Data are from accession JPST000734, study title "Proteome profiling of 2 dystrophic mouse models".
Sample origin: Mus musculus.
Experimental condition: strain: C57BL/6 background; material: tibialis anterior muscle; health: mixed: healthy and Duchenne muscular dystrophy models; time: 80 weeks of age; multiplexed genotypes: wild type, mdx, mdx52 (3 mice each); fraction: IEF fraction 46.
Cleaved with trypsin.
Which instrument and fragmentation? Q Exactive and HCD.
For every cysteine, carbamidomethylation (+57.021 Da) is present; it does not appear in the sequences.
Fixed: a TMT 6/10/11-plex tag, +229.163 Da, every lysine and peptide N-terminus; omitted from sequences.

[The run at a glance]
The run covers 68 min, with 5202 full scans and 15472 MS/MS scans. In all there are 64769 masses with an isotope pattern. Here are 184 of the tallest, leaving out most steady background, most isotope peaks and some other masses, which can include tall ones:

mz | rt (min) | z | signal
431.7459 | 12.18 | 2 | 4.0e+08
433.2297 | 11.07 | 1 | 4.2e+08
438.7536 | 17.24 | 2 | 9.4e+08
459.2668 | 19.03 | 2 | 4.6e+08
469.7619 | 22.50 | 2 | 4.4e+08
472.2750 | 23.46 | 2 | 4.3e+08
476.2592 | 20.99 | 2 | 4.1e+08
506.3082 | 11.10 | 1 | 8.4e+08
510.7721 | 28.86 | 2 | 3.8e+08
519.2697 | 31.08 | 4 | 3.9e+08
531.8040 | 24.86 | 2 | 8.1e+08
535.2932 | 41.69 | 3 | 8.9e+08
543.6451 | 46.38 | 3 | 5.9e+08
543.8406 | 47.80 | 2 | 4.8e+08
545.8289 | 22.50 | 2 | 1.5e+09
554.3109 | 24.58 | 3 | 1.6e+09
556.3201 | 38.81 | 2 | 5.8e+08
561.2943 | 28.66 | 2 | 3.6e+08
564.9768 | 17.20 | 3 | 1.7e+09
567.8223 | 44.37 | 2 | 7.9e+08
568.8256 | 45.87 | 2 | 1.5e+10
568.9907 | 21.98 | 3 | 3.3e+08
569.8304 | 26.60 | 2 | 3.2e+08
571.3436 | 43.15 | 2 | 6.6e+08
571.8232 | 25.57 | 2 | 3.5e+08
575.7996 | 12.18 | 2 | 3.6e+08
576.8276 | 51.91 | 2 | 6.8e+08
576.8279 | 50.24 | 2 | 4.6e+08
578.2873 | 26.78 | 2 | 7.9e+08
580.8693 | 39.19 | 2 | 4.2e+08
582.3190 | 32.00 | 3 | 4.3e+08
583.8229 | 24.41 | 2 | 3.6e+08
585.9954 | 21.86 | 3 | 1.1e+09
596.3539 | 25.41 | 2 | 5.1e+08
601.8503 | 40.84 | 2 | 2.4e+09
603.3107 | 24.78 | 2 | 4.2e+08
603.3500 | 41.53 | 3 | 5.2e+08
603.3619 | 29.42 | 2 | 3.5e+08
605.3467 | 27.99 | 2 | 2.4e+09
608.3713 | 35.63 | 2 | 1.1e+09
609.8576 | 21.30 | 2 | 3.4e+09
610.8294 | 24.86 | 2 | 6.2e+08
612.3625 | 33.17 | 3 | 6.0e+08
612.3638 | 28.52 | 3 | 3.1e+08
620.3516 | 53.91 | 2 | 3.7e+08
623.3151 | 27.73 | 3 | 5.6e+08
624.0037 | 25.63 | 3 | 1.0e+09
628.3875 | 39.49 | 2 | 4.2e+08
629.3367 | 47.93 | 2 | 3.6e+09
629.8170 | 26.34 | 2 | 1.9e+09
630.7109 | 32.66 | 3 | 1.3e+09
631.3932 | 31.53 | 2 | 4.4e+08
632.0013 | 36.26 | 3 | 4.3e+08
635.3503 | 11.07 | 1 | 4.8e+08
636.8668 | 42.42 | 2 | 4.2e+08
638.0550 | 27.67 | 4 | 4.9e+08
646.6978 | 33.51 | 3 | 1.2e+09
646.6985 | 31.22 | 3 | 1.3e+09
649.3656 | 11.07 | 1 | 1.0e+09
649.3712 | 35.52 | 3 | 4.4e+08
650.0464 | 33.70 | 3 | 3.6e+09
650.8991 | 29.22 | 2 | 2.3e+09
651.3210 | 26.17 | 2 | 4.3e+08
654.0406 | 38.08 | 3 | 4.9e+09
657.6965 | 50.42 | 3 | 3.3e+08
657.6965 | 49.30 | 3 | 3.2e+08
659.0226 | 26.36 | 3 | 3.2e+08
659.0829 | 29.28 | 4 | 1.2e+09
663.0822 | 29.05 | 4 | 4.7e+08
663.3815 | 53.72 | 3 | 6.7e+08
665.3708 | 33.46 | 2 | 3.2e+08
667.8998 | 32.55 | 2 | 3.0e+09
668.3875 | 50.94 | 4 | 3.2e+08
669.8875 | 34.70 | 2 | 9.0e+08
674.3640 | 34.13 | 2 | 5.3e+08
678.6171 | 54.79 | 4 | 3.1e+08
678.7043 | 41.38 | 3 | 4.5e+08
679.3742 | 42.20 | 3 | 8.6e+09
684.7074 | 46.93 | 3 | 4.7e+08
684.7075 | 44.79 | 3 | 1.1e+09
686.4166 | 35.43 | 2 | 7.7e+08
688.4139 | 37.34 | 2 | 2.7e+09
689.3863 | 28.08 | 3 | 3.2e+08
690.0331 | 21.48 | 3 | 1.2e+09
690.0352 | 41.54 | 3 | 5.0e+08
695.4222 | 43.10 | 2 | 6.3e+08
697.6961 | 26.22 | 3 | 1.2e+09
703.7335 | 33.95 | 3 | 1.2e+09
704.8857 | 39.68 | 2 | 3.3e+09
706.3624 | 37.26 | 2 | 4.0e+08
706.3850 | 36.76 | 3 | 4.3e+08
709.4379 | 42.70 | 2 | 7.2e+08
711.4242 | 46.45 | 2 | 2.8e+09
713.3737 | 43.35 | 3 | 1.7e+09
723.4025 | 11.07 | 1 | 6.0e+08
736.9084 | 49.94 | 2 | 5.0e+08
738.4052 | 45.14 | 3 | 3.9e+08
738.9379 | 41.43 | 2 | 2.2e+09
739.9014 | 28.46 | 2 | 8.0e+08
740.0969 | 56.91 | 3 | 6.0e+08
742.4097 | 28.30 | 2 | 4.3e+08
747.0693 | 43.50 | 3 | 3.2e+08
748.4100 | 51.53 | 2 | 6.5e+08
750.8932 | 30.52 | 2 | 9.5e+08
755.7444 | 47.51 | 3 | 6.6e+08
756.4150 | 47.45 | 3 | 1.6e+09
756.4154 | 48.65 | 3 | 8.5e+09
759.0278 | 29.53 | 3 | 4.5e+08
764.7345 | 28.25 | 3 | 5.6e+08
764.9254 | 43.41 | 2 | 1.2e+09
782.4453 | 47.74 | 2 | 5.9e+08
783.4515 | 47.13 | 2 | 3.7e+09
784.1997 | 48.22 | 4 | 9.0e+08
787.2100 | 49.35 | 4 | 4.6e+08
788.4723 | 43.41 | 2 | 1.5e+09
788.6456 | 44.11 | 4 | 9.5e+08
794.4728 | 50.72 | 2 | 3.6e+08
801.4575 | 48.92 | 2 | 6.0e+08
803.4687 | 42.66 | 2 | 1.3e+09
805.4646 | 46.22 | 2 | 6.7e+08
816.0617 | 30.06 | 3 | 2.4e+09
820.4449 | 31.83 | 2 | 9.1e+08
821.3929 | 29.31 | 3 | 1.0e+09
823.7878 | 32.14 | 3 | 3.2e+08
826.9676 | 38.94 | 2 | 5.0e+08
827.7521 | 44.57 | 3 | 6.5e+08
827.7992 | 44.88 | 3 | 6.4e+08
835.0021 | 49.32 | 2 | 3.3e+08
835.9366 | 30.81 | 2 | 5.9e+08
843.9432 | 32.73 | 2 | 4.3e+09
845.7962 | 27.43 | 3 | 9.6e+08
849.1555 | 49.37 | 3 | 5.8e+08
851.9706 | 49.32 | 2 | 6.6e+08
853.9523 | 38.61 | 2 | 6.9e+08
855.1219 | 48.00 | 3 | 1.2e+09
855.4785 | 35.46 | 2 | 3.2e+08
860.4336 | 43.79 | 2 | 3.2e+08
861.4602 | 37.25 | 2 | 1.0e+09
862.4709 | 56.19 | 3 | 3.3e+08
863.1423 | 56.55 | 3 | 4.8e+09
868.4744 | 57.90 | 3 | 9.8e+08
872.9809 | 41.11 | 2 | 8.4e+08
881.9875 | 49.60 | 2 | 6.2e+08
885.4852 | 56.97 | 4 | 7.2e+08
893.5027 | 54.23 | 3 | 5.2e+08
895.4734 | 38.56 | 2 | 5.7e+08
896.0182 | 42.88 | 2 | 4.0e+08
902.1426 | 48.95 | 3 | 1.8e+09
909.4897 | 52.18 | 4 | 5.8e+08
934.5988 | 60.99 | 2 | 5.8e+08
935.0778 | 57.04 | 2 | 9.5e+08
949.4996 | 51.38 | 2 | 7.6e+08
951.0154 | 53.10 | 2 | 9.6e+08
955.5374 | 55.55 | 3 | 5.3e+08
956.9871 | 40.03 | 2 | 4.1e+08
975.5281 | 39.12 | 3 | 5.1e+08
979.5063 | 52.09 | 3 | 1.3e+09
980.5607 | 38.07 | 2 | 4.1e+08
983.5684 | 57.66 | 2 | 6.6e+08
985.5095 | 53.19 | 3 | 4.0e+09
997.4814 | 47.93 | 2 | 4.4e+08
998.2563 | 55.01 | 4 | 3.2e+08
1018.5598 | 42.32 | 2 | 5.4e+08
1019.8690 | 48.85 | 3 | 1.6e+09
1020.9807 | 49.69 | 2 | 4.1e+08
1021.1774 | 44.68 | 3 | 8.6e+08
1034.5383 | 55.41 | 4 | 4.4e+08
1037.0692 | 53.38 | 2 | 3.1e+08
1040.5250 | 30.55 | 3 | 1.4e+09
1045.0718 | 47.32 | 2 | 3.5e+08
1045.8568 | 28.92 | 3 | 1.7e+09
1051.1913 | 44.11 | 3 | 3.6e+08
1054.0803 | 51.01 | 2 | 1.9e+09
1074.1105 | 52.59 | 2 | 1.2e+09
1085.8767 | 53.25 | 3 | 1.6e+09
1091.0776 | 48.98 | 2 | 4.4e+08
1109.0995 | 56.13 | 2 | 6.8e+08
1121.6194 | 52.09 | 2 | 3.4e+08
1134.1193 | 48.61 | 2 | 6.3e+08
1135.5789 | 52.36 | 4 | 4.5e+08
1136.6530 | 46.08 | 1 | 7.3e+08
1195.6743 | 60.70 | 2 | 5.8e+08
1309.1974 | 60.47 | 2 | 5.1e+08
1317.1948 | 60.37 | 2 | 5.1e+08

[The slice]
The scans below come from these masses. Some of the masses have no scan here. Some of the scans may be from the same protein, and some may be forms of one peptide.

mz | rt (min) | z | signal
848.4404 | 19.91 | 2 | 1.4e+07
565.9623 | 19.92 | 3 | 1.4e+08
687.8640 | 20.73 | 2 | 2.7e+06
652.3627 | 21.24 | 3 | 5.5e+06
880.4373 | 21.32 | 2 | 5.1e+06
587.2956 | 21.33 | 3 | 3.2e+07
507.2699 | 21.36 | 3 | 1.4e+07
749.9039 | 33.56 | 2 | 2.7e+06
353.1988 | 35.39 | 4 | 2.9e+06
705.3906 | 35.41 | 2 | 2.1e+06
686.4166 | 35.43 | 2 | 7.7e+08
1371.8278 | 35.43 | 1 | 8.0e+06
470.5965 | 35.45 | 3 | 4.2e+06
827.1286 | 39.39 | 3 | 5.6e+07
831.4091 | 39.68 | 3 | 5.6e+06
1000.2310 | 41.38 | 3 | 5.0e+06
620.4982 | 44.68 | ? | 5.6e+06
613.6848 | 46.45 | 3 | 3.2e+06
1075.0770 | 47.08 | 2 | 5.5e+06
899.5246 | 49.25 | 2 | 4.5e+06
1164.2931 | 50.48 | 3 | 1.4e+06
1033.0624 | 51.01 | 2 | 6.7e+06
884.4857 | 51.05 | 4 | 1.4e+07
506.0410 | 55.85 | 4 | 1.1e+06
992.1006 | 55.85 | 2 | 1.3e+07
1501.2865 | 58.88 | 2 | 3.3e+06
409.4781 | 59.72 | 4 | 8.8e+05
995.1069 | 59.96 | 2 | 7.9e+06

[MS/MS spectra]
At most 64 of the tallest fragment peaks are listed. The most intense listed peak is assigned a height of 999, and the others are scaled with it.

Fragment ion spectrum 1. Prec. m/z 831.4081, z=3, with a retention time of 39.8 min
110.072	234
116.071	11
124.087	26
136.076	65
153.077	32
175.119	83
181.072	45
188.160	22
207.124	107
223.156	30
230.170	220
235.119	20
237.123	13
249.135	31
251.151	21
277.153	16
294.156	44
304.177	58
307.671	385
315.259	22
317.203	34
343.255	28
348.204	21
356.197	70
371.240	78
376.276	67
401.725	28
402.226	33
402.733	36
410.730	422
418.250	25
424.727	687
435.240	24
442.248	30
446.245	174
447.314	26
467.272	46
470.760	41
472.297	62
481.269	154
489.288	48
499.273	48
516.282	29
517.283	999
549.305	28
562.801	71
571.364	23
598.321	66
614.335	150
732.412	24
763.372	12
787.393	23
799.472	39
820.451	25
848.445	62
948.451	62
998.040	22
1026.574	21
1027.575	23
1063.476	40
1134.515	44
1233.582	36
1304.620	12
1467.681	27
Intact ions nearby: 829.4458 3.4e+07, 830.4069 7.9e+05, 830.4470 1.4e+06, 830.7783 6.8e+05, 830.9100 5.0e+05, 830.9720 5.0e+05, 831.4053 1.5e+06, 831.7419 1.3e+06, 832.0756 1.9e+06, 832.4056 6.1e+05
Fragment matches:
  175.12 y1
  435.24 y3
  317.20 b1
  446.25 b2
  517.28 b3
  614.34 b4
  848.45 b6
  424.73 b6++
  481.27 b7++
  562.80 b8++
  598.32 b9++
  371.24 y3-CH4SO
  763.37 y6-CH4SO
  948.45 y8-CH4SO
  1063.48 y9-CH4SO
  1134.52 y10-CH4SO
  1233.58 y11-CH4SO
  1304.62 y12-CH4SO
  1467.68 y13-CH4SO
  499.27 b3-H2O
  418.25 a2
  489.29 a3
  820.45 a6
  207.12 internal PH-CO
  223.16 internal HI-CO
  235.12 internal PH
  251.15 internal HI
  277.15 internal IY
  348.20 internal PHI
  110.07 imm(H)
  136.08 imm(Y)
  230.17 cleaved tag
Match: SEAPPHIYAVADNAYNDM[+15.9949]LR
Match probability: 99%
Could also be: none close
Protein: Myosin-7B (Myh7b, A2AQP0)

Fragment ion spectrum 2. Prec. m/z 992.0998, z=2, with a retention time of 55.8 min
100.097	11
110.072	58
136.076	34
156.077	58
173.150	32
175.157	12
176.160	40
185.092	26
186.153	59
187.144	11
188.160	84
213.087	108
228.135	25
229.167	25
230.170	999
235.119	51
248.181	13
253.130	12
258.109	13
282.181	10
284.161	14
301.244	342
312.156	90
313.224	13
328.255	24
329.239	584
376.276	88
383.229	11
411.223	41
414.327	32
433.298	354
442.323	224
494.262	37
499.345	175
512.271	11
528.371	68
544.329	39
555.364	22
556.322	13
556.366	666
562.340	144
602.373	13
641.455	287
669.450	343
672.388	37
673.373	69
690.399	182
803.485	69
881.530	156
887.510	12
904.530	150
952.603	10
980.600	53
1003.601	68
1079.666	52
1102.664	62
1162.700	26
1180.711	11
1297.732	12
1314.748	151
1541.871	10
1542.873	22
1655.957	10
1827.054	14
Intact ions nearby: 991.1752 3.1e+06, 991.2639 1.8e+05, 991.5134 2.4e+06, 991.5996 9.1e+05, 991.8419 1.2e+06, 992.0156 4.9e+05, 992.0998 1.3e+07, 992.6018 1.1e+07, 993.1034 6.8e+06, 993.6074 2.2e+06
Fragment matches:
  376.28 y1
  433.30 y2
  562.34 y3
  690.40 y4
  803.49 y5
  904.53 y6
  1003.60 y7
  1102.66 y8
  1314.75 y10
  1541.87 y13
  329.24 b1
  442.32 b2
  499.35 b3
  556.37 b4
  669.45 b5
  881.53 b7
  980.60 b8
  1079.67 b9
  1180.71 b10
  544.33 y3-H2O
  672.39 y4-H2O
  673.37 y4-NH3
  887.51 y6-NH3
  1297.73 y10-NH3
  1162.70 b10-H2O
  301.24 a1
  414.33 a2
  528.37 a4
  641.46 a5
  952.60 a8
  185.09 internal PD-CO
  213.09 internal PD
  228.14 internal LGG
  258.11 internal QE
  312.16 internal PDV
  411.22 internal PDVV
  512.27 internal PDVVT
  230.17 cleaved tag
Match: VLGGLPDVVTIQEGK
Match probability: 99%
Could also be: none close
Protein: Myomesin-1 (Myom1, Q62234)

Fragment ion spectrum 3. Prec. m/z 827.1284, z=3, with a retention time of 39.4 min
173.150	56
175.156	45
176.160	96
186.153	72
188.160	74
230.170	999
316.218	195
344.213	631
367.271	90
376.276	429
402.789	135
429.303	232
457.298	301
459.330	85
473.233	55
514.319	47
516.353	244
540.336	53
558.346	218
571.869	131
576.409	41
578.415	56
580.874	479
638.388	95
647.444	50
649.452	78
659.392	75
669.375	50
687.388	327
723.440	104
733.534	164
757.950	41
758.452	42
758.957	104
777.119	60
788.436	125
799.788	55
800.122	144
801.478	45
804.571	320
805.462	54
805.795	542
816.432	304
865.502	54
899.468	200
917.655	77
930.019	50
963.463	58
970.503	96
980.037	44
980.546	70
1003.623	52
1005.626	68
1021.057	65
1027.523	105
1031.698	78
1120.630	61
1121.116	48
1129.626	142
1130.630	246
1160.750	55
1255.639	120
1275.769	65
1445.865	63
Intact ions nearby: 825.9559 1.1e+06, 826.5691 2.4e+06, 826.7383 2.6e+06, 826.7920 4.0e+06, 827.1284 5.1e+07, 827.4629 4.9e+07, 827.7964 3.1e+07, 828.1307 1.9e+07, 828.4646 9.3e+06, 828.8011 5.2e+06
Fragment matches:
  376.28 y1
  344.21 b1
  457.30 b2
  558.35 b3
  687.39 b4
  816.43 b5
  963.46 b6
  540.34 b3-H2O
  669.38 b4-H2O
  899.47 b6-CH4SO
  970.50 b7-CH4SO
  316.22 a1
  429.30 a2
  659.39 a4
  788.44 a5
  230.17 cleaved tag
Match: NLTEEM[+15.9949]AALDEAVVRLTK selected as M+2
Match probability: 80%
Could also be: none close
Protein: Myosin-7B (Myh7b, A2AQP0), if the peptide is right

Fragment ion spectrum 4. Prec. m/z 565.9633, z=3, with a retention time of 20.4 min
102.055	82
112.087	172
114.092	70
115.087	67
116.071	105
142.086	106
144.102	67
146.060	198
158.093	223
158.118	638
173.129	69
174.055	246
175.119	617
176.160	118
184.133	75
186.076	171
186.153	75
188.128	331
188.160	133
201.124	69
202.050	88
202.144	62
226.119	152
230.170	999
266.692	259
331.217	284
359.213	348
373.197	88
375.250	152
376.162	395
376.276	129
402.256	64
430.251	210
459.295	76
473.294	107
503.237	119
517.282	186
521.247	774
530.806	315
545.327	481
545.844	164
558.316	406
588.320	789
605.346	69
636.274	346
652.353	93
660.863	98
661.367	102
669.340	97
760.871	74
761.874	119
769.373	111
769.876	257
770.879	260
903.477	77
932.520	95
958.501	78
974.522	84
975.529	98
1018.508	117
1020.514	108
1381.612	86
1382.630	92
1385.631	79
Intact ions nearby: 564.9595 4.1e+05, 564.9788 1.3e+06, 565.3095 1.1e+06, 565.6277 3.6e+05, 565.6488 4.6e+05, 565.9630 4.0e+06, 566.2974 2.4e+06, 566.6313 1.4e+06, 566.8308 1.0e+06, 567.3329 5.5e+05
Fragment matches:
  175.12 y1
  521.25 y3
  636.27 y4
  669.34 y9++
  359.21 b1
  430.25 b2
  517.28 b3
  588.32 b4
  473.29 b5++
  530.81 b6++
  652.35 b8++
  158.09 y1-NH3
  376.16 y2-NH3
  503.24 y3-H2O
  331.22 a1
  402.26 a2
  102.06 imm(E)
  112.09 imm(R-NH3)
  230.17 cleaved tag
Match: EASAKDDQW[+31.9898]R
Match probability: 90%
Could also be: none close
Protein: Myomesin-1 (Myom1, Q62234)

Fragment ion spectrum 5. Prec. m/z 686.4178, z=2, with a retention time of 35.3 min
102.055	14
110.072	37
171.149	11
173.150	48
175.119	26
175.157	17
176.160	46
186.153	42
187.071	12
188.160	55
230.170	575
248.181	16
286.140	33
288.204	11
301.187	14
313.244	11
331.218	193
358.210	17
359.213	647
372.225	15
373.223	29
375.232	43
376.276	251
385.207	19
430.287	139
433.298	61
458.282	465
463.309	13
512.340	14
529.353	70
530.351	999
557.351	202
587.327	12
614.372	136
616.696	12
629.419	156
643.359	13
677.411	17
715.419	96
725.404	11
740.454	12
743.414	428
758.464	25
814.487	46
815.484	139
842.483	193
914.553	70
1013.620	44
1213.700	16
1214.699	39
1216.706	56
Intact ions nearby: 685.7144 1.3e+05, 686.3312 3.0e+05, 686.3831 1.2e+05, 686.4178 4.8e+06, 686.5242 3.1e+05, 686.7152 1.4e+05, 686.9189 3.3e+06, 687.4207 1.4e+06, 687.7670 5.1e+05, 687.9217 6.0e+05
Fragment matches:
  376.28 y1
  433.30 y2
  530.35 y3
  629.42 y4
  758.46 y5
  815.48 y6
  914.55 y7
  1013.62 y8
  359.21 b1
  458.28 b2
  557.35 b3
  614.37 b4
  743.41 b5
  842.48 b6
  512.34 y3-H2O
  740.45 y5-H2O
  725.40 b5-H2O
  331.22 a1
  430.29 a2
  529.35 a3
  715.42 a5
  814.49 a6
  677.41 precursor-H2O++
  187.07 internal GE
  286.14 internal VGE
  385.21 internal VVGE
  102.06 imm(E)
  230.17 cleaved tag
Match: EVVGEVPGK
Match probability: 99%
Could also be: none close
Protein: Myomesin-1 (Myom1, Q62234)

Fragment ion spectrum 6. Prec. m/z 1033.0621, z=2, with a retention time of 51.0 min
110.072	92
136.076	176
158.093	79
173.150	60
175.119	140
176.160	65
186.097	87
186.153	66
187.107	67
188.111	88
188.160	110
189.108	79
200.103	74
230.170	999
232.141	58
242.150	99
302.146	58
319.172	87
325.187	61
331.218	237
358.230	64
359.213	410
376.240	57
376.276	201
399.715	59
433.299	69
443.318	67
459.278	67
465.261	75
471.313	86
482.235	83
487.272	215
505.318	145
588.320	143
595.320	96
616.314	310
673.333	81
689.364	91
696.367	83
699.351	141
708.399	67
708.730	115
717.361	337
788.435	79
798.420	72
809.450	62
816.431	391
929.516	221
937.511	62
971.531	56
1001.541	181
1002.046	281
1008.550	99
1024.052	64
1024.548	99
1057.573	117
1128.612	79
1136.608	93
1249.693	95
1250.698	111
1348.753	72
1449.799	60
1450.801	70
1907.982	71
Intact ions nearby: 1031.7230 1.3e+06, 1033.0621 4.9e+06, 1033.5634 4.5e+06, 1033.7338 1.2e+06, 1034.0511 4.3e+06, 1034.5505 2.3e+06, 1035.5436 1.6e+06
Fragment matches:
  175.12 y1
  232.14 y2
  319.17 y3
  482.24 y4
  595.32 y5
  696.37 y6
  809.45 y7
  937.51 y8
  1008.55 y9
  1136.61 y10
  1249.69 y11
  1348.75 y12
  1449.80 y13
  359.21 b1
  487.27 b2
  616.31 b3
  717.36 b4
  816.43 b5
  929.52 b6
  1057.57 b7
  1128.61 b8
  158.09 y1-NH3
  302.15 y3-NH3
  699.35 b4-H2O
  798.42 b5-H2O
  331.22 a1
  459.28 a2
  588.32 a3
  689.36 a4
  788.44 a5
  1024.05 precursor-H2O++
  1024.55 precursor-NH3++
  200.10 internal QA
  242.15 internal LQ
  136.08 imm(Y)
  230.17 cleaved tag
  1250.70 y11 iso1
  1450.80 y13 iso1
Match: EQETVLQAQLTLYSGR
Match probability: 99%
Could also be: none close
Protein: Beta-taxilin (Txlnb, Q8VBT1)

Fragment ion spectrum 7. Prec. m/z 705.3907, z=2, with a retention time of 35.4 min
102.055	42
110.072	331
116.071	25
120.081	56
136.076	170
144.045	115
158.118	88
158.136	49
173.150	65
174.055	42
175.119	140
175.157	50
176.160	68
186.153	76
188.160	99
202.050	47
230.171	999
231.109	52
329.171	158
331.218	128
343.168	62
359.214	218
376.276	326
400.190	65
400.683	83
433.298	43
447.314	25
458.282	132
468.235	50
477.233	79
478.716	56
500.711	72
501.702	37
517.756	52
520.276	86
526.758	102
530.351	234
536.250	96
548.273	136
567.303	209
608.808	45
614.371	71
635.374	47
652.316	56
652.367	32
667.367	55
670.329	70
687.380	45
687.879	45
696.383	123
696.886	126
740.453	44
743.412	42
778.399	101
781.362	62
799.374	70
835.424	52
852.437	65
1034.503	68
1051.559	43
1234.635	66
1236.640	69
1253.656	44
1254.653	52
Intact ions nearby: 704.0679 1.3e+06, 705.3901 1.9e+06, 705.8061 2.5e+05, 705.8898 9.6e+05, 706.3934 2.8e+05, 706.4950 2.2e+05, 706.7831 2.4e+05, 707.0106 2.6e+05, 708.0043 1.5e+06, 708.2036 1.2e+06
Relative to scan 5, the neutral mass is about 37.95 Da heavier. The peaks in common include scan 5's b1, b2, b4, y1, y2 and y3. Shifted by that mass: that scan's b5 to 781.36, y8 to 1051.56.
Fragment matches:
  376.28 y1
  433.30 y2
  530.35 y3
  1051.56 y8
  359.21 b1
  458.28 b2
  614.37 b4
  781.36 b5
  1034.50 b8
  778.40 y5-H2O
  835.42 y6-H2O
  331.22 a1
  696.38 precursor-H2O++
  102.06 imm(E)
  230.17 cleaved tag
  696.89 precursor-H2O++ iso1
Match: EVVGEVPGK and a calcium ion in place of two protons (+37.947 Da), position not fixed by the fragments
Match probability: 90%
Could also be: none close
Protein: Myomesin-1 (Myom1, Q62234)

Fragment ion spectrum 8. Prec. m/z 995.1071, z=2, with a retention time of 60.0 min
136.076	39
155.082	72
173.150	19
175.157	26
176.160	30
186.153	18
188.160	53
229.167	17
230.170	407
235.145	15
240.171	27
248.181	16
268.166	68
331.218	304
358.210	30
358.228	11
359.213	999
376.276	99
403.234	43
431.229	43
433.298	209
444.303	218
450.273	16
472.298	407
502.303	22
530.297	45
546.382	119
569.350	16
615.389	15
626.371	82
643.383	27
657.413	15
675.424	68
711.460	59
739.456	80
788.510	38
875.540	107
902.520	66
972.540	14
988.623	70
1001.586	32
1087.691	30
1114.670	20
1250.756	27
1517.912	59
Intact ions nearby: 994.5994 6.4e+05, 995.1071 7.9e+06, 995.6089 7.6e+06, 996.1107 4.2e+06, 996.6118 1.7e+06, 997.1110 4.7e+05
Fragment matches:
  376.28 y1
  433.30 y2
  546.38 y3
  675.42 y4
  788.51 y5
  875.54 y6
  988.62 y7
  1087.69 y8
  1250.76 y9
  1517.91 y12
  359.21 b1
  472.30 b2
  569.35 b3
  626.37 b4
  739.46 b5
  902.52 b6
  1001.59 b7
  1114.67 b8
  657.41 y4-H2O
  331.22 a1
  444.30 a2
  711.46 a5
  155.08 internal PG
  268.17 internal IPG
  431.23 internal PGIY
  530.30 internal PGIYV
  643.38 internal PGIYVL
  136.08 imm(Y)
  230.17 cleaved tag
Match: EIPGIYVLSLEIGK
Match probability: 99%
Could also be: none close
Protein: Palmitoyl-protein thioesterase 1 (Ppt1, O88531)

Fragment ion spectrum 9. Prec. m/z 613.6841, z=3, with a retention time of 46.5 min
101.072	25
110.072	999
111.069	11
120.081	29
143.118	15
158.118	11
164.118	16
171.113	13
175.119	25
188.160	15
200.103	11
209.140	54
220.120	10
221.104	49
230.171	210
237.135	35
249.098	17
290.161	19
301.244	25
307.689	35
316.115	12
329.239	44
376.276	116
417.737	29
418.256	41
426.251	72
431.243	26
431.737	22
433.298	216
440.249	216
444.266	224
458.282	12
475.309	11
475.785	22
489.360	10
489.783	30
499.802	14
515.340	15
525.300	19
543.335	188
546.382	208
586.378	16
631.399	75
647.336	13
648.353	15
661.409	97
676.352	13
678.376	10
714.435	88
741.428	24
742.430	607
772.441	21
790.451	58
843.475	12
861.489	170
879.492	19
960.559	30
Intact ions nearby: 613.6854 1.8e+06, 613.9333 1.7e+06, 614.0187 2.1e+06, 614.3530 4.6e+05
Fragment matches:
  376.28 y1
  433.30 y2
  546.38 y3
  661.41 y4
  790.45 y5
  861.49 y6
  431.24 y6++
  960.56 y7
  329.24 b1
  444.27 b2
  543.34 b3
  742.43 b5
  879.49 b6
  440.25 b6++
  489.78 b7++
  525.30 b8++
  647.34 b10++
  772.44 y5-H2O
  843.48 y6-H2O
  426.25 b2-H2O
  431.74 b6-NH3++
  301.24 a1
  515.34 a3
  714.44 a5
  143.12 internal VA-CO
  171.11 internal VA
  200.10 internal AQ
  209.14 internal HV-CO
  237.14 internal HV
  316.12 internal AED
  101.07 imm(Q)
  110.07 imm(H)
  230.17 cleaved tag
Match: VDVAQHVAEDLGK
Match probability: 99%
Could also be: none close
Protein: Trifunctional enzyme subunit alpha, mitochondrial (Hadha, Q8BMS1)

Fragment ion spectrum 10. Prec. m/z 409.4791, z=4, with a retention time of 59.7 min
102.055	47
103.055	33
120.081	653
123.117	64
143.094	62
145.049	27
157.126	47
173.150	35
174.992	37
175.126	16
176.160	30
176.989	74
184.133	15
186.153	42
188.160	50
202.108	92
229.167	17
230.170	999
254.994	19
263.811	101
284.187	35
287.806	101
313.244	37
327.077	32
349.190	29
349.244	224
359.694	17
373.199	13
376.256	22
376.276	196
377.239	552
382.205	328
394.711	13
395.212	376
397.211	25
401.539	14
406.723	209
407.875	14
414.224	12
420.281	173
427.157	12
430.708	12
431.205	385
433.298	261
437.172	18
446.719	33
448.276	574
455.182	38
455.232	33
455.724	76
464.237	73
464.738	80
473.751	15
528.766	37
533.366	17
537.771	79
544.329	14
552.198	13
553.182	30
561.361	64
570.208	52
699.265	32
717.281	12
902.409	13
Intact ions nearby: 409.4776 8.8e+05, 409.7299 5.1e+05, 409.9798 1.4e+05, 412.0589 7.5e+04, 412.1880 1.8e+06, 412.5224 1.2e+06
Fragment matches:
  376.28 y1
  433.30 y2
  406.72 y5++
  464.24 y6++
  537.77 y7++
  377.24 b1
  448.28 b2
  561.36 b3
  455.23 y6-H2O++
  455.72 y6-NH3++
  528.77 y7-H2O++
  349.24 a1
  420.28 a2
  533.37 a3
  437.17 internal LVE[+37.9469]G
  120.08 imm(F)
  230.17 cleaved tag
  464.74 y6++ iso1
Match: FALFDLVEGK plus a calcium ion in place of two protons (+37.947 Da), site not determined
Match probability: 90%
Could also be: none close
Protein: Myomesin-1 (Myom1, Q62234)

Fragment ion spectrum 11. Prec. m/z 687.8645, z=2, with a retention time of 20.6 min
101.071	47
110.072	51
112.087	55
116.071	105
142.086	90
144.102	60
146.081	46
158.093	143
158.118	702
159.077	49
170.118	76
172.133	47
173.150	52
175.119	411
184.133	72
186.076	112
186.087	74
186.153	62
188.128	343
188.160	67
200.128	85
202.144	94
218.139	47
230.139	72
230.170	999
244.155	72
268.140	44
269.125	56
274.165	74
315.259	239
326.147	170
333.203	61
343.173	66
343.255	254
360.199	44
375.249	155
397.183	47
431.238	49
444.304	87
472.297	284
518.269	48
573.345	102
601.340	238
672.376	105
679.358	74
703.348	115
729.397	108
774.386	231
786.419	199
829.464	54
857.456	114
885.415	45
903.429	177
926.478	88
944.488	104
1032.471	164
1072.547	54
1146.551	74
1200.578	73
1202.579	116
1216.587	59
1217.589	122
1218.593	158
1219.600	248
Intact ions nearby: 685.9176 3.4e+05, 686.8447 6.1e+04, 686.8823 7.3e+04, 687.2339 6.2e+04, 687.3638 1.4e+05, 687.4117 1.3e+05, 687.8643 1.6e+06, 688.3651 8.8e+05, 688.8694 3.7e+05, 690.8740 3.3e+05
Fragment matches:
  175.12 y1
  360.20 y3
  431.24 y4
  518.27 y5
  703.35 y8
  774.39 y9
  903.43 y10
  1032.47 y11
  343.26 b1
  472.30 b2
  601.34 b3
  672.38 b4
  729.40 b5
  786.42 b6
  857.46 b7
  944.49 b8
  1072.55 b10
  158.09 y1-NH3
  343.17 y3-NH3
  885.42 y10-H2O
  926.48 b8-H2O
  315.26 a1
  444.30 a2
  573.35 a3
  829.46 a7
  159.08 internal AS
  186.09 internal GQ
  101.07 imm(Q)
  112.09 imm(R-NH3)
  230.17 cleaved tag
Match: LEEAGGASAGQR
Match probability: 99%
Could also be: none close
Protein: Myosin-7B (Myh7b, A2AQP0)

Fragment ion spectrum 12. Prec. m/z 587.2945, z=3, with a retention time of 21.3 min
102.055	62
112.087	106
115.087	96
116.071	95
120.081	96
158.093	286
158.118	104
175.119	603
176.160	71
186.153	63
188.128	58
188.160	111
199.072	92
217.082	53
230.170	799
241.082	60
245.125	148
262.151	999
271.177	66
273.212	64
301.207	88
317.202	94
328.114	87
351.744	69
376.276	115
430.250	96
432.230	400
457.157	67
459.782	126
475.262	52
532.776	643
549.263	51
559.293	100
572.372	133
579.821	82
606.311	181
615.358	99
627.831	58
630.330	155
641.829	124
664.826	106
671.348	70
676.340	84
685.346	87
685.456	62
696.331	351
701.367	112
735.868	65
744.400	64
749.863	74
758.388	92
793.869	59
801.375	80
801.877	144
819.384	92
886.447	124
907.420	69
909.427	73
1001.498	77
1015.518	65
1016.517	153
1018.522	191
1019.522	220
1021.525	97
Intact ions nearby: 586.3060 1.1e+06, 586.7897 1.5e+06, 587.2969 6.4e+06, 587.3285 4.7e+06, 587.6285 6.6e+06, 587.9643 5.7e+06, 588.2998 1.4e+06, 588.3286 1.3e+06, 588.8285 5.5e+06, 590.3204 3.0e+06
Fragment matches:
  175.12 y1
  262.15 y2
  549.26 y5
  696.33 y6
  664.83 y9++
  317.20 b1
  432.23 b2
  475.26 b4++
  532.78 b5++
  606.31 b6++
  641.83 b7++
  685.35 b8++
  749.86 b9++
  158.09 y1-NH3
  245.13 y2-NH3
  676.34 b8-H2O++
  199.07 internal SE-H2O
  217.08 internal SE
  102.06 imm(E)
  112.09 imm(R-NH3)
  120.08 imm(F)
  230.17 cleaved tag
Match: SDCKDFASESR
Match probability: 99%
Could also be: none close
Protein: Heat shock protein 75 kDa, mitochondrial (Trap1, Q9CQN1)
Apparently also in the isolation window: AEEAAGQLR (2+, m/z 587.33): b2 430.25, b3 559.29, y6 615.36, b4 630.33, b5 701.37, y7 744.40, b6 758.39, b7 886.45

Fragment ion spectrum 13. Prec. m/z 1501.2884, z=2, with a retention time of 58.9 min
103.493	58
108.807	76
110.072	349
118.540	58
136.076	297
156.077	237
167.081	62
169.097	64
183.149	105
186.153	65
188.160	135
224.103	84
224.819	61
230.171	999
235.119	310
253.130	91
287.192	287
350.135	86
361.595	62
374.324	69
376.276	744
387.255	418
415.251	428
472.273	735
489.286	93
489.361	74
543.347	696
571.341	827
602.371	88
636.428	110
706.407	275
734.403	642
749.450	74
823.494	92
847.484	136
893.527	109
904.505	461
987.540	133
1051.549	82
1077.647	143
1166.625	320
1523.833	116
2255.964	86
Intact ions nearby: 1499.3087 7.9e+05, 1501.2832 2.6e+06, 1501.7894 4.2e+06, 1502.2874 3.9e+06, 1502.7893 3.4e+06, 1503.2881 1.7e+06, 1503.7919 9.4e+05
Fragment matches:
  376.28 y1
  489.36 y2
  636.43 y3
  893.53 y6
  1077.65 y8
  1523.83 y12
  287.19 b1
  415.25 b2
  472.27 b3
  571.34 b4
  734.40 b5
  847.48 b6
  904.51 b7
  1051.55 b8
  987.54 b8-CH4SO
  387.26 a2
  543.35 a4
  706.41 a5
  169.10 internal PA
  350.14 internal AYD
  136.08 imm(Y)
  230.17 cleaved tag
Match: GQGVYLGM[+15.9949]PGCLPAYDALAGEFIK
Match probability: 99%
Could also be: none close
Protein: Endoplasmic reticulum resident protein 29 (Erp29, P57759)

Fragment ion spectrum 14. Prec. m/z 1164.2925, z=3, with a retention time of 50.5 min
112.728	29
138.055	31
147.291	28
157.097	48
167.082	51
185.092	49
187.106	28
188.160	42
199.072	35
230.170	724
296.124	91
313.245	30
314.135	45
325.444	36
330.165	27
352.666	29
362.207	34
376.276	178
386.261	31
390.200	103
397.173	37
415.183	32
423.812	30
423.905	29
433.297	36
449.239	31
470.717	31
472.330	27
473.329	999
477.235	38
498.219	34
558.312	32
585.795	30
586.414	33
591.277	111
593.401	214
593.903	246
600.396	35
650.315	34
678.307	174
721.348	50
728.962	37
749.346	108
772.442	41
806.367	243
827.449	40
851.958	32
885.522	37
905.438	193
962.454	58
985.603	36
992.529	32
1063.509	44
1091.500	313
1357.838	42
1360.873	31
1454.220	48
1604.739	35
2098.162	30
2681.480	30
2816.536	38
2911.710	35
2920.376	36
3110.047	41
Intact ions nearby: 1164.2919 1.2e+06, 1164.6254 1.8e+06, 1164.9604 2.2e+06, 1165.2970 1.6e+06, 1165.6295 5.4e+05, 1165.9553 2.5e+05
Fragment matches: no ion series assigned
Match: no confident match

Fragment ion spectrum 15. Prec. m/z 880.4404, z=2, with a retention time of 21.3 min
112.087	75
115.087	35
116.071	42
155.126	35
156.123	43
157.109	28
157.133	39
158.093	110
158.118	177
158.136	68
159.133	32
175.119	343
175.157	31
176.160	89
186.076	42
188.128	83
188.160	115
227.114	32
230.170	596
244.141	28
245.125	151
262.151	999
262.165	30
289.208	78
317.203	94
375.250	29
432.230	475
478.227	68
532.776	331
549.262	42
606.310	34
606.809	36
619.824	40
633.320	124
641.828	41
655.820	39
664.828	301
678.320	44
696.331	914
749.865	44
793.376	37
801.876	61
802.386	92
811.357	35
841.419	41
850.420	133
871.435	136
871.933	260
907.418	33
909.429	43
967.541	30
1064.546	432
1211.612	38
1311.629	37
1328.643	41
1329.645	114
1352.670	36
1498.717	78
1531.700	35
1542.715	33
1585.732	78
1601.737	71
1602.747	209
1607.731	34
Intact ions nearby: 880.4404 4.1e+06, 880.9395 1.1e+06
Same neutral mass as scan 12, in a different charge state and at about the same time. The peaks in common include scan 12's b6++, b7++, b9++, y1, y2, y5, y6 and y9++.
Fragment matches:
  175.12 y1
  262.15 y2
  478.23 y4
  549.26 y5
  696.33 y6
  811.36 y7
  1328.64 y9
  664.83 y9++
  317.20 b1
  432.23 b2
  1064.55 b5
  532.78 b5++
  1211.61 b6
  606.31 b6++
  641.83 b7++
  1498.72 b9
  749.87 b9++
  793.38 b10++
  157.11 y1-H2O
  158.09 y1-NH3
  244.14 y2-H2O
  245.13 y2-NH3
  678.32 y6-H2O
  1311.63 y9-NH3
  655.82 y9-H2O++
  633.32 b7-NH3++
  289.21 a1
  871.44 precursor-H2O++
  112.09 imm(R-NH3)
  230.17 cleaved tag
  606.81 b6++ iso1
  871.93 precursor-H2O++ iso1
Match: SDCKDFASESR
Match probability: 99%
Could also be: none close
Protein: Heat shock protein 75 kDa, mitochondrial (Trap1, Q9CQN1)

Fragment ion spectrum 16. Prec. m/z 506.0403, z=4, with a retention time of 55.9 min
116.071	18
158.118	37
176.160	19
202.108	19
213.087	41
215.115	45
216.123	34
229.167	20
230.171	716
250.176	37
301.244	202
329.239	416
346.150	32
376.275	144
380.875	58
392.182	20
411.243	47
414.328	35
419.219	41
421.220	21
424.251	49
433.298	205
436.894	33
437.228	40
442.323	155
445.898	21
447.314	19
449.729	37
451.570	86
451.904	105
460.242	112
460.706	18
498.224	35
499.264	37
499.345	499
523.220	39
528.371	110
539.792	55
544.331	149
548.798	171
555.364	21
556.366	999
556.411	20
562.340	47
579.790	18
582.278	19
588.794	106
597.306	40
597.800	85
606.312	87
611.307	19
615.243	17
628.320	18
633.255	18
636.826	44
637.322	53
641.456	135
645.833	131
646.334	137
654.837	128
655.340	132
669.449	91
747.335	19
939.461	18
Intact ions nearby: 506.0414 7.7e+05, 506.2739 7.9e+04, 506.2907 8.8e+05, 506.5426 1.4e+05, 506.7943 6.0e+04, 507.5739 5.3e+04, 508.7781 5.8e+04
Against scan 2, this peptide measures about 37.95 Da heavier. The peaks in common include that scan's b1, b2, b3, b4, b5, y1 and y2.
Fragment matches:
  376.28 y1
  433.30 y2
  421.22 y5++
  628.32 y9++
  329.24 b1
  442.32 b2
  499.35 b3
  556.37 b4
  669.45 b5
  582.28 y3-H2O
  301.24 a1
  414.33 a2
  528.37 a4
  641.46 a5
  213.09 internal PD
  230.17 cleaved tag
Match: VLGGLPDVVTIQEGK + a calcium ion in place of two protons (+37.947 Da) (site open)
Match probability: 90%
Could also be: none close
Protein: Myomesin-1 (Myom1, Q62234)

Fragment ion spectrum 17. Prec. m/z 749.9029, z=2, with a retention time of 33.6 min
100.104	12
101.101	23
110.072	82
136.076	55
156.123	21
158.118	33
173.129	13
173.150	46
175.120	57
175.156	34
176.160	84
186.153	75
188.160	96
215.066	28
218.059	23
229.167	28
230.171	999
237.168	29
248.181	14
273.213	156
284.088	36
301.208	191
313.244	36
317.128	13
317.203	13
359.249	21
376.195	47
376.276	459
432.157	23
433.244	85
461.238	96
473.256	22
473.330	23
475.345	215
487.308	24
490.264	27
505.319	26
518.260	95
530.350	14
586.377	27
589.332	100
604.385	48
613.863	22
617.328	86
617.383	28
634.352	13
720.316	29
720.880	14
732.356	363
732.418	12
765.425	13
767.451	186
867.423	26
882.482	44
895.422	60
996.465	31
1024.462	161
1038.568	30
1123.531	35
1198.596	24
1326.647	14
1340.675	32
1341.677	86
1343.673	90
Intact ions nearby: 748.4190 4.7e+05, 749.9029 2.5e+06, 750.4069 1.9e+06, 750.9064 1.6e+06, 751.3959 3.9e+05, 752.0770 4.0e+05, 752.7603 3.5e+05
Fragment matches:
  376.28 y1
  475.35 y2
  604.39 y3
  767.45 y4
  882.48 y5
  1038.57 y7
  1198.60 y8
  301.21 b1
  461.24 b2
  518.26 b3
  617.33 b4
  732.36 b5
  895.42 b6
  1024.46 b7
  1123.53 b8
  359.25 y1-NH3
  586.38 y3-H2O
  273.21 a1
  433.24 a2
  490.26 a3
  589.33 a4
  867.42 a6
  996.47 a7
  218.06 internal CG
  317.13 internal CGV
  432.16 internal CGVD
  136.08 imm(Y)
  230.17 cleaved tag
Match: ACGVDYEVK
Match probability: 99%
Could also be: none close
Protein: Beta-arrestin-1 (Arrb1, Q8BWG8)

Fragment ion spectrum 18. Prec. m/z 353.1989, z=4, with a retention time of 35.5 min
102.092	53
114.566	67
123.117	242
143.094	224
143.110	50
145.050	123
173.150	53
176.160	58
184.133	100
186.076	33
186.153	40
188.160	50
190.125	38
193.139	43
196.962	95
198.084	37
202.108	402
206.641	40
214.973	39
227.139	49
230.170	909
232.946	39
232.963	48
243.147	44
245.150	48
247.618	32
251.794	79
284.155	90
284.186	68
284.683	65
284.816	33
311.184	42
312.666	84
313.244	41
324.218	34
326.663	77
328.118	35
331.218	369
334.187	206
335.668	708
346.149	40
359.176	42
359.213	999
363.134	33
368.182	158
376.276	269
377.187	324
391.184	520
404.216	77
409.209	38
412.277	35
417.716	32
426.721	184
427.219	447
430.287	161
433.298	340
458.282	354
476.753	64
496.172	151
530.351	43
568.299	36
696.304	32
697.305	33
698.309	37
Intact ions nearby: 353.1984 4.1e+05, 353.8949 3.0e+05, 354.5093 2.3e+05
The same neutral mass as scan 7, at another charge and at about the same time. Recurring here: scan 7's b1, b2, y1, y2 and y3.
Fragment matches:
  376.28 y1
  433.30 y2
  530.35 y3
  427.22 y6++
  476.75 y7++
  359.21 b1
  458.28 b2
  331.22 a1
  430.29 a2
  230.17 cleaved tag
Match: EVVGEVPGK + a calcium ion in place of two protons (+37.947 Da) (site open)
Match probability: 90%
Could also be: none close
Protein: Myomesin-1 (Myom1, Q62234)

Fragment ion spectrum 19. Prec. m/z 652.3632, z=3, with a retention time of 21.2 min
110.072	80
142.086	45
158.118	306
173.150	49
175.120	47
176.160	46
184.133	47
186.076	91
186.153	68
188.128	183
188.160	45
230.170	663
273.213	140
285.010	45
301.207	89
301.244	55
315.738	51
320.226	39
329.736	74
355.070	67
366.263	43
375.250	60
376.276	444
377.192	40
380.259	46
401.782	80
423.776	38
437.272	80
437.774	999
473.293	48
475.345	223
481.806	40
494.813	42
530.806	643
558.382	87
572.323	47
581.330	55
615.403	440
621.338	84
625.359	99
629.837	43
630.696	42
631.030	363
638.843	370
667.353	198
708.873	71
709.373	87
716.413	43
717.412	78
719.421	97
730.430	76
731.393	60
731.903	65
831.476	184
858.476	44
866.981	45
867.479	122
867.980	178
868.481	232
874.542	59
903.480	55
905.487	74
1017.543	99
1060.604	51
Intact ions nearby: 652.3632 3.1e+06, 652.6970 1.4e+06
Fragment matches:
  376.28 y1
  475.35 y2
  301.21 b1
  329.74 b2++
  380.26 b3++
  874.54 b4
  437.77 b4++
  473.29 b5++
  1060.60 b6
  530.81 b6++
  581.33 b7++
  638.84 b8++
  667.35 b9++
  558.38 y3-CH4SO
  615.40 y4-CH4SO
  730.43 y5-CH4SO
  831.48 y6-CH4SO
  1017.54 y8-CH4SO
  572.32 b7-H2O++
  629.84 b8-H2O++
  273.21 a1
  631.03 precursor-CH4SO+++
  230.17 cleaved tag
Match: AKTN[+0.9840]ADTDGM[+15.9949]VK
Match probability: 99%
Could also be: none close
Protein: Dihydrolipoyl dehydrogenase, mitochondrial (Dld, O08749)

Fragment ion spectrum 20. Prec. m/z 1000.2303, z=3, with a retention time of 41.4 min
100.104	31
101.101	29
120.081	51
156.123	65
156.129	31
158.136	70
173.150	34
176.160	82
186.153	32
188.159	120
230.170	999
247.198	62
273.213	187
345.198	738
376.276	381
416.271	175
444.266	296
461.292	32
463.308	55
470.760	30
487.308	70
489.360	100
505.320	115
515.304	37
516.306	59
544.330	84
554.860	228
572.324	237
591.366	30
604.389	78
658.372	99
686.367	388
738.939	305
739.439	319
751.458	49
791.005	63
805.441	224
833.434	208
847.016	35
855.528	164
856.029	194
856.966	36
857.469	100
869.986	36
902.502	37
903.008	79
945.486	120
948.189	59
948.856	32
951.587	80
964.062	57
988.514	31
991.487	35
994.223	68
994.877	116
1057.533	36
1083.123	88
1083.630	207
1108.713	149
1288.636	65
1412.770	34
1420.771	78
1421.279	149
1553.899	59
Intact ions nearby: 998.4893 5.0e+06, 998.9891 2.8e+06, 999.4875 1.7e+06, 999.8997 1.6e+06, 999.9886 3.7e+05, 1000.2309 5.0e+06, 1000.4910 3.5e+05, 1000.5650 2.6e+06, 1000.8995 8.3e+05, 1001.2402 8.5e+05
Fragment matches:
  376.28 y1
  505.32 y2
  604.39 y3
  751.46 y4
  1108.71 y5
  554.86 y5++
  791.01 y7++
  855.53 y8++
  1083.12 y13++
  345.20 b1
  444.27 b2
  572.32 b3
  686.37 b4
  833.43 b5
  1288.64 b10
  945.49 b13++
  487.31 y2-H2O
  847.02 y8-NH3++
  416.27 a2
  544.33 a3
  658.37 a4
  805.44 a5
  994.22 precursor-NH3+++
  120.08 imm(F)
  230.17 cleaved tag
  856.03 y8++ iso1
  1083.63 y13++ iso1
Match: DVQNFPAATDEKDKFVEK selected as M+1
Match probability: 99%
Could also be: none close
Protein: Protein diaphanous homolog 1 (Diaph1, O08808)

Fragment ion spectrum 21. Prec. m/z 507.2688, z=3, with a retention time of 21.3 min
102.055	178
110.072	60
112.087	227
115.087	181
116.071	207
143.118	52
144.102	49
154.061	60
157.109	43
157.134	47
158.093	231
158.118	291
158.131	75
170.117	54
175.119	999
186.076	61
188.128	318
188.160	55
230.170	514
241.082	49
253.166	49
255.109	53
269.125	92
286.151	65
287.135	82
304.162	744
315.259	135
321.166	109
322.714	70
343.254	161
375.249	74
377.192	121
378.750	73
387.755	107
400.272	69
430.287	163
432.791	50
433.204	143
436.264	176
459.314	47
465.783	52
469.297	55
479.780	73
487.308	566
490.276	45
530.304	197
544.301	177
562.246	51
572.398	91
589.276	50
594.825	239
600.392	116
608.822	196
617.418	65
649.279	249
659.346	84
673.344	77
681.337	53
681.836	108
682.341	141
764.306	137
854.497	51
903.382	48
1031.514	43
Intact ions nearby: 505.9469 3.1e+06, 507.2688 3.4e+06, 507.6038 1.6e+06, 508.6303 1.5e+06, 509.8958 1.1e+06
Fragment matches:
  175.12 y1
  304.16 y2
  433.20 y3
  562.25 y4
  649.28 y5
  764.31 y6
  589.28 y10++
  343.25 b1
  430.29 b2
  487.31 b3
  600.39 b4
  378.75 b5++
  436.26 b6++
  479.78 b7++
  544.30 b8++
  608.82 b9++
  673.34 b10++
  157.11 y1-H2O
  158.09 y1-NH3
  286.15 y2-H2O
  287.14 y2-NH3
  903.38 y7-NH3
  469.30 b3-H2O
  854.50 b6-NH3
  315.26 a1
  459.31 a3
  572.40 a4
  102.06 imm(E)
  112.09 imm(R-NH3)
  230.17 cleaved tag
Match: ISGIRDSEEER
Match probability: 99%
Could also be: none close
Protein: Myomesin-1 (Myom1, Q62234)

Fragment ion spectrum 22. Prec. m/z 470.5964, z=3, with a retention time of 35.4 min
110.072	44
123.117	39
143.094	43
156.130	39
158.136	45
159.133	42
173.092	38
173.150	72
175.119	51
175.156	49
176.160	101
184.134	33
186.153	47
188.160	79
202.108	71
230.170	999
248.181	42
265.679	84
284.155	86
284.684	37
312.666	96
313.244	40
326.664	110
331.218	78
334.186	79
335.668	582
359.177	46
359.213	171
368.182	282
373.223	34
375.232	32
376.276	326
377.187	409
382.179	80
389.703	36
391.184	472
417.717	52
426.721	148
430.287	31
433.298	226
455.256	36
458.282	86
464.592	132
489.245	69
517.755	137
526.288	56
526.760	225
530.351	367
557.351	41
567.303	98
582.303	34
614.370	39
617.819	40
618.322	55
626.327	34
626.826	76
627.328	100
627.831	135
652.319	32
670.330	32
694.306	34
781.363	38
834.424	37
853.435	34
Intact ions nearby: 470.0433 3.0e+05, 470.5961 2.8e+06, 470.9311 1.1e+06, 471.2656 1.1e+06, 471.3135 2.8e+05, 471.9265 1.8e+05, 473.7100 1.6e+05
Same neutral mass as scan 7, at another charge and at about the same time. Recurring here: scan 7's b1, b2, b4, b5, y1, y2 and y3.
Fragment matches:
  376.28 y1
  433.30 y2
  530.35 y3
  265.68 y3++
  853.44 y6
  526.29 y8++
  359.21 b1
  458.28 b2
  557.35 b3
  614.37 b4
  781.36 b5
  389.70 y5-H2O++
  331.22 a1
  430.29 a2
  464.59 precursor-H2O+++
  230.17 cleaved tag
Match: EVVGEVPGK with a calcium ion in place of two protons (+37.947 Da) (unlocalised)
Match probability: 90%
Could also be: none close
Protein: Myomesin-1 (Myom1, Q62234)

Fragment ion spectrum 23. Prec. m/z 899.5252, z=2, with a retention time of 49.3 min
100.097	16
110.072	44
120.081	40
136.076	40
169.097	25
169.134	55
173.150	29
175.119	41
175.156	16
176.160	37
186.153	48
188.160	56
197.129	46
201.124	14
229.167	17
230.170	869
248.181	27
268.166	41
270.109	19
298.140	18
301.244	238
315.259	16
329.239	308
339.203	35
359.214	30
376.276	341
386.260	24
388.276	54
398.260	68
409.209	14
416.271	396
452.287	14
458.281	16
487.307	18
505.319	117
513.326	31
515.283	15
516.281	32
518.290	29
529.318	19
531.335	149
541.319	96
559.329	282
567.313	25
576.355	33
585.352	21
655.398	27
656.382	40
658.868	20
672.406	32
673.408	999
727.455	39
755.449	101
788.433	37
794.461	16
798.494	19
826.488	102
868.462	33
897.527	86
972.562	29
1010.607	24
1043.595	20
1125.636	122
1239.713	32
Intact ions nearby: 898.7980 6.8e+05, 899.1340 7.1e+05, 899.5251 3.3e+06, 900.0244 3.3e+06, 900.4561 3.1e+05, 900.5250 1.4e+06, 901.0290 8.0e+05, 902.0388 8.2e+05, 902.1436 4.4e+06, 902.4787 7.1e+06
Fragment matches:
  376.28 y1
  505.32 y2
  576.36 y3
  673.41 y4
  788.43 y5
  972.56 y7
  1043.60 y8
  1239.71 y10
  329.24 b1
  416.27 b2
  559.33 b3
  656.38 b4
  755.45 b5
  826.49 b6
  897.53 b7
  1010.61 b8
  1125.64 b9
  487.31 y2-H2O
  655.40 y4-H2O
  398.26 b2-H2O
  541.32 b3-H2O
  301.24 a1
  388.28 a2
  531.34 a3
  727.46 a5
  798.49 a6
  169.10 internal PA
  169.13 internal PV-CO
  197.13 internal PV
  268.17 internal PVA
  298.14 internal PAE
  339.20 internal PVAA
  452.29 internal PVAAL
  567.31 internal PVAALD
  230.17 cleaved tag
Match: VSE[+14.0157]PVAALDPAEK
Match probability: 90%
Could also be: none close
Protein: Myomesin-1 (Myom1, Q62234)

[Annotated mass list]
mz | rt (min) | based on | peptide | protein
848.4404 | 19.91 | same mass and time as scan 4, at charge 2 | EASAKDDQW[+31.9898]R | Myom1
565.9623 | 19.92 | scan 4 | EASAKDDQW[+31.9898]R | Myom1
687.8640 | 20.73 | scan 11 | LEEAGGASAGQR | Myh7b
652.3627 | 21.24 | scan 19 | AKTN[+0.9840]ADTDGM[+15.9949]VK | Dld
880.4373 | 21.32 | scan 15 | SDCKDFASESR | Trap1
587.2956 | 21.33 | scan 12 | SDCKDFASESR | Trap1
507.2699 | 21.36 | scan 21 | ISGIRDSEEER | Myom1
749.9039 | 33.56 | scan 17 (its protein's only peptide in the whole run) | ACGVDYEVK | Arrb1 (rests on one peptide)
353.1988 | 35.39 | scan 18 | EVVGEVPGK plus a calcium ion in place of two protons (+37.947 Da), site not determined | Myom1
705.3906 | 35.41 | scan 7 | EVVGEVPGK + a calcium ion in place of two protons (+37.947 Da) (site open) | Myom1
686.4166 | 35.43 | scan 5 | EVVGEVPGK | Myom1
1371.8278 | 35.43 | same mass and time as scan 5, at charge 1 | EVVGEVPGK | Myom1
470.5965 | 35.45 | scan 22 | EVVGEVPGK with a calcium ion in place of two protons (+37.947 Da); the site is not settled | Myom1
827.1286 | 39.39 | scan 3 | NLTEEM[+15.9949]AALDEAVVRLTK selected as M+2 (uncertain) | Myh7b, if the peptide is right
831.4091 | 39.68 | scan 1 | SEAPPHIYAVADNAYNDM[+15.9949]LR | Myh7b
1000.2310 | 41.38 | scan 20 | DVQNFPAATDEKDKFVEK selected as M+1 | Diaph1
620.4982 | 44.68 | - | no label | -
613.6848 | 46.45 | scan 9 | VDVAQHVAEDLGK | Hadha
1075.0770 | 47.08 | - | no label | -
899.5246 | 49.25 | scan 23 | VSE[+14.0157]PVAALDPAEK | Myom1
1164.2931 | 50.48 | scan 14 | no label | -
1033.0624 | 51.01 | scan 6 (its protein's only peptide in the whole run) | EQETVLQAQLTLYSGR | Txlnb (rests on one peptide)
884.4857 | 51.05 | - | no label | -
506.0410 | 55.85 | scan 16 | VLGGLPDVVTIQEGK with a calcium ion in place of two protons (+37.947 Da); the site is not settled | Myom1
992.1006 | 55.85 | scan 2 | VLGGLPDVVTIQEGK | Myom1
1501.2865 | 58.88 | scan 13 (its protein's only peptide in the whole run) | GQGVYLGM[+15.9949]PGCLPAYDALAGEFIK | Erp29 (rests on one peptide)
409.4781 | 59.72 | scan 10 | FALFDLVEGK, carrying a calcium ion in place of two protons (+37.947 Da) at an undetermined site | Myom1
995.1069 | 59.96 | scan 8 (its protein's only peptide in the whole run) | EIPGIYVLSLEIGK | Ppt1 (rests on one peptide)

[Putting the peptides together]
- Scans 1 and 11: 2 peptides of Myosin-7B (Myh7b, A2AQP0). These scans cover residues 147-166 and 1157-1168 of its 1941 residues. Scan 3 may belong here too.
- Scans 2, 4, 5, 7, 10, 16, 18, 21, 22 and 23: 6 peptides of Myomesin-1 (Myom1, Q62234). These scans cover residues 159-169, 578-590, 677-686, 956-964, 1061-1070 and 1556-1570 of its 1667 residues.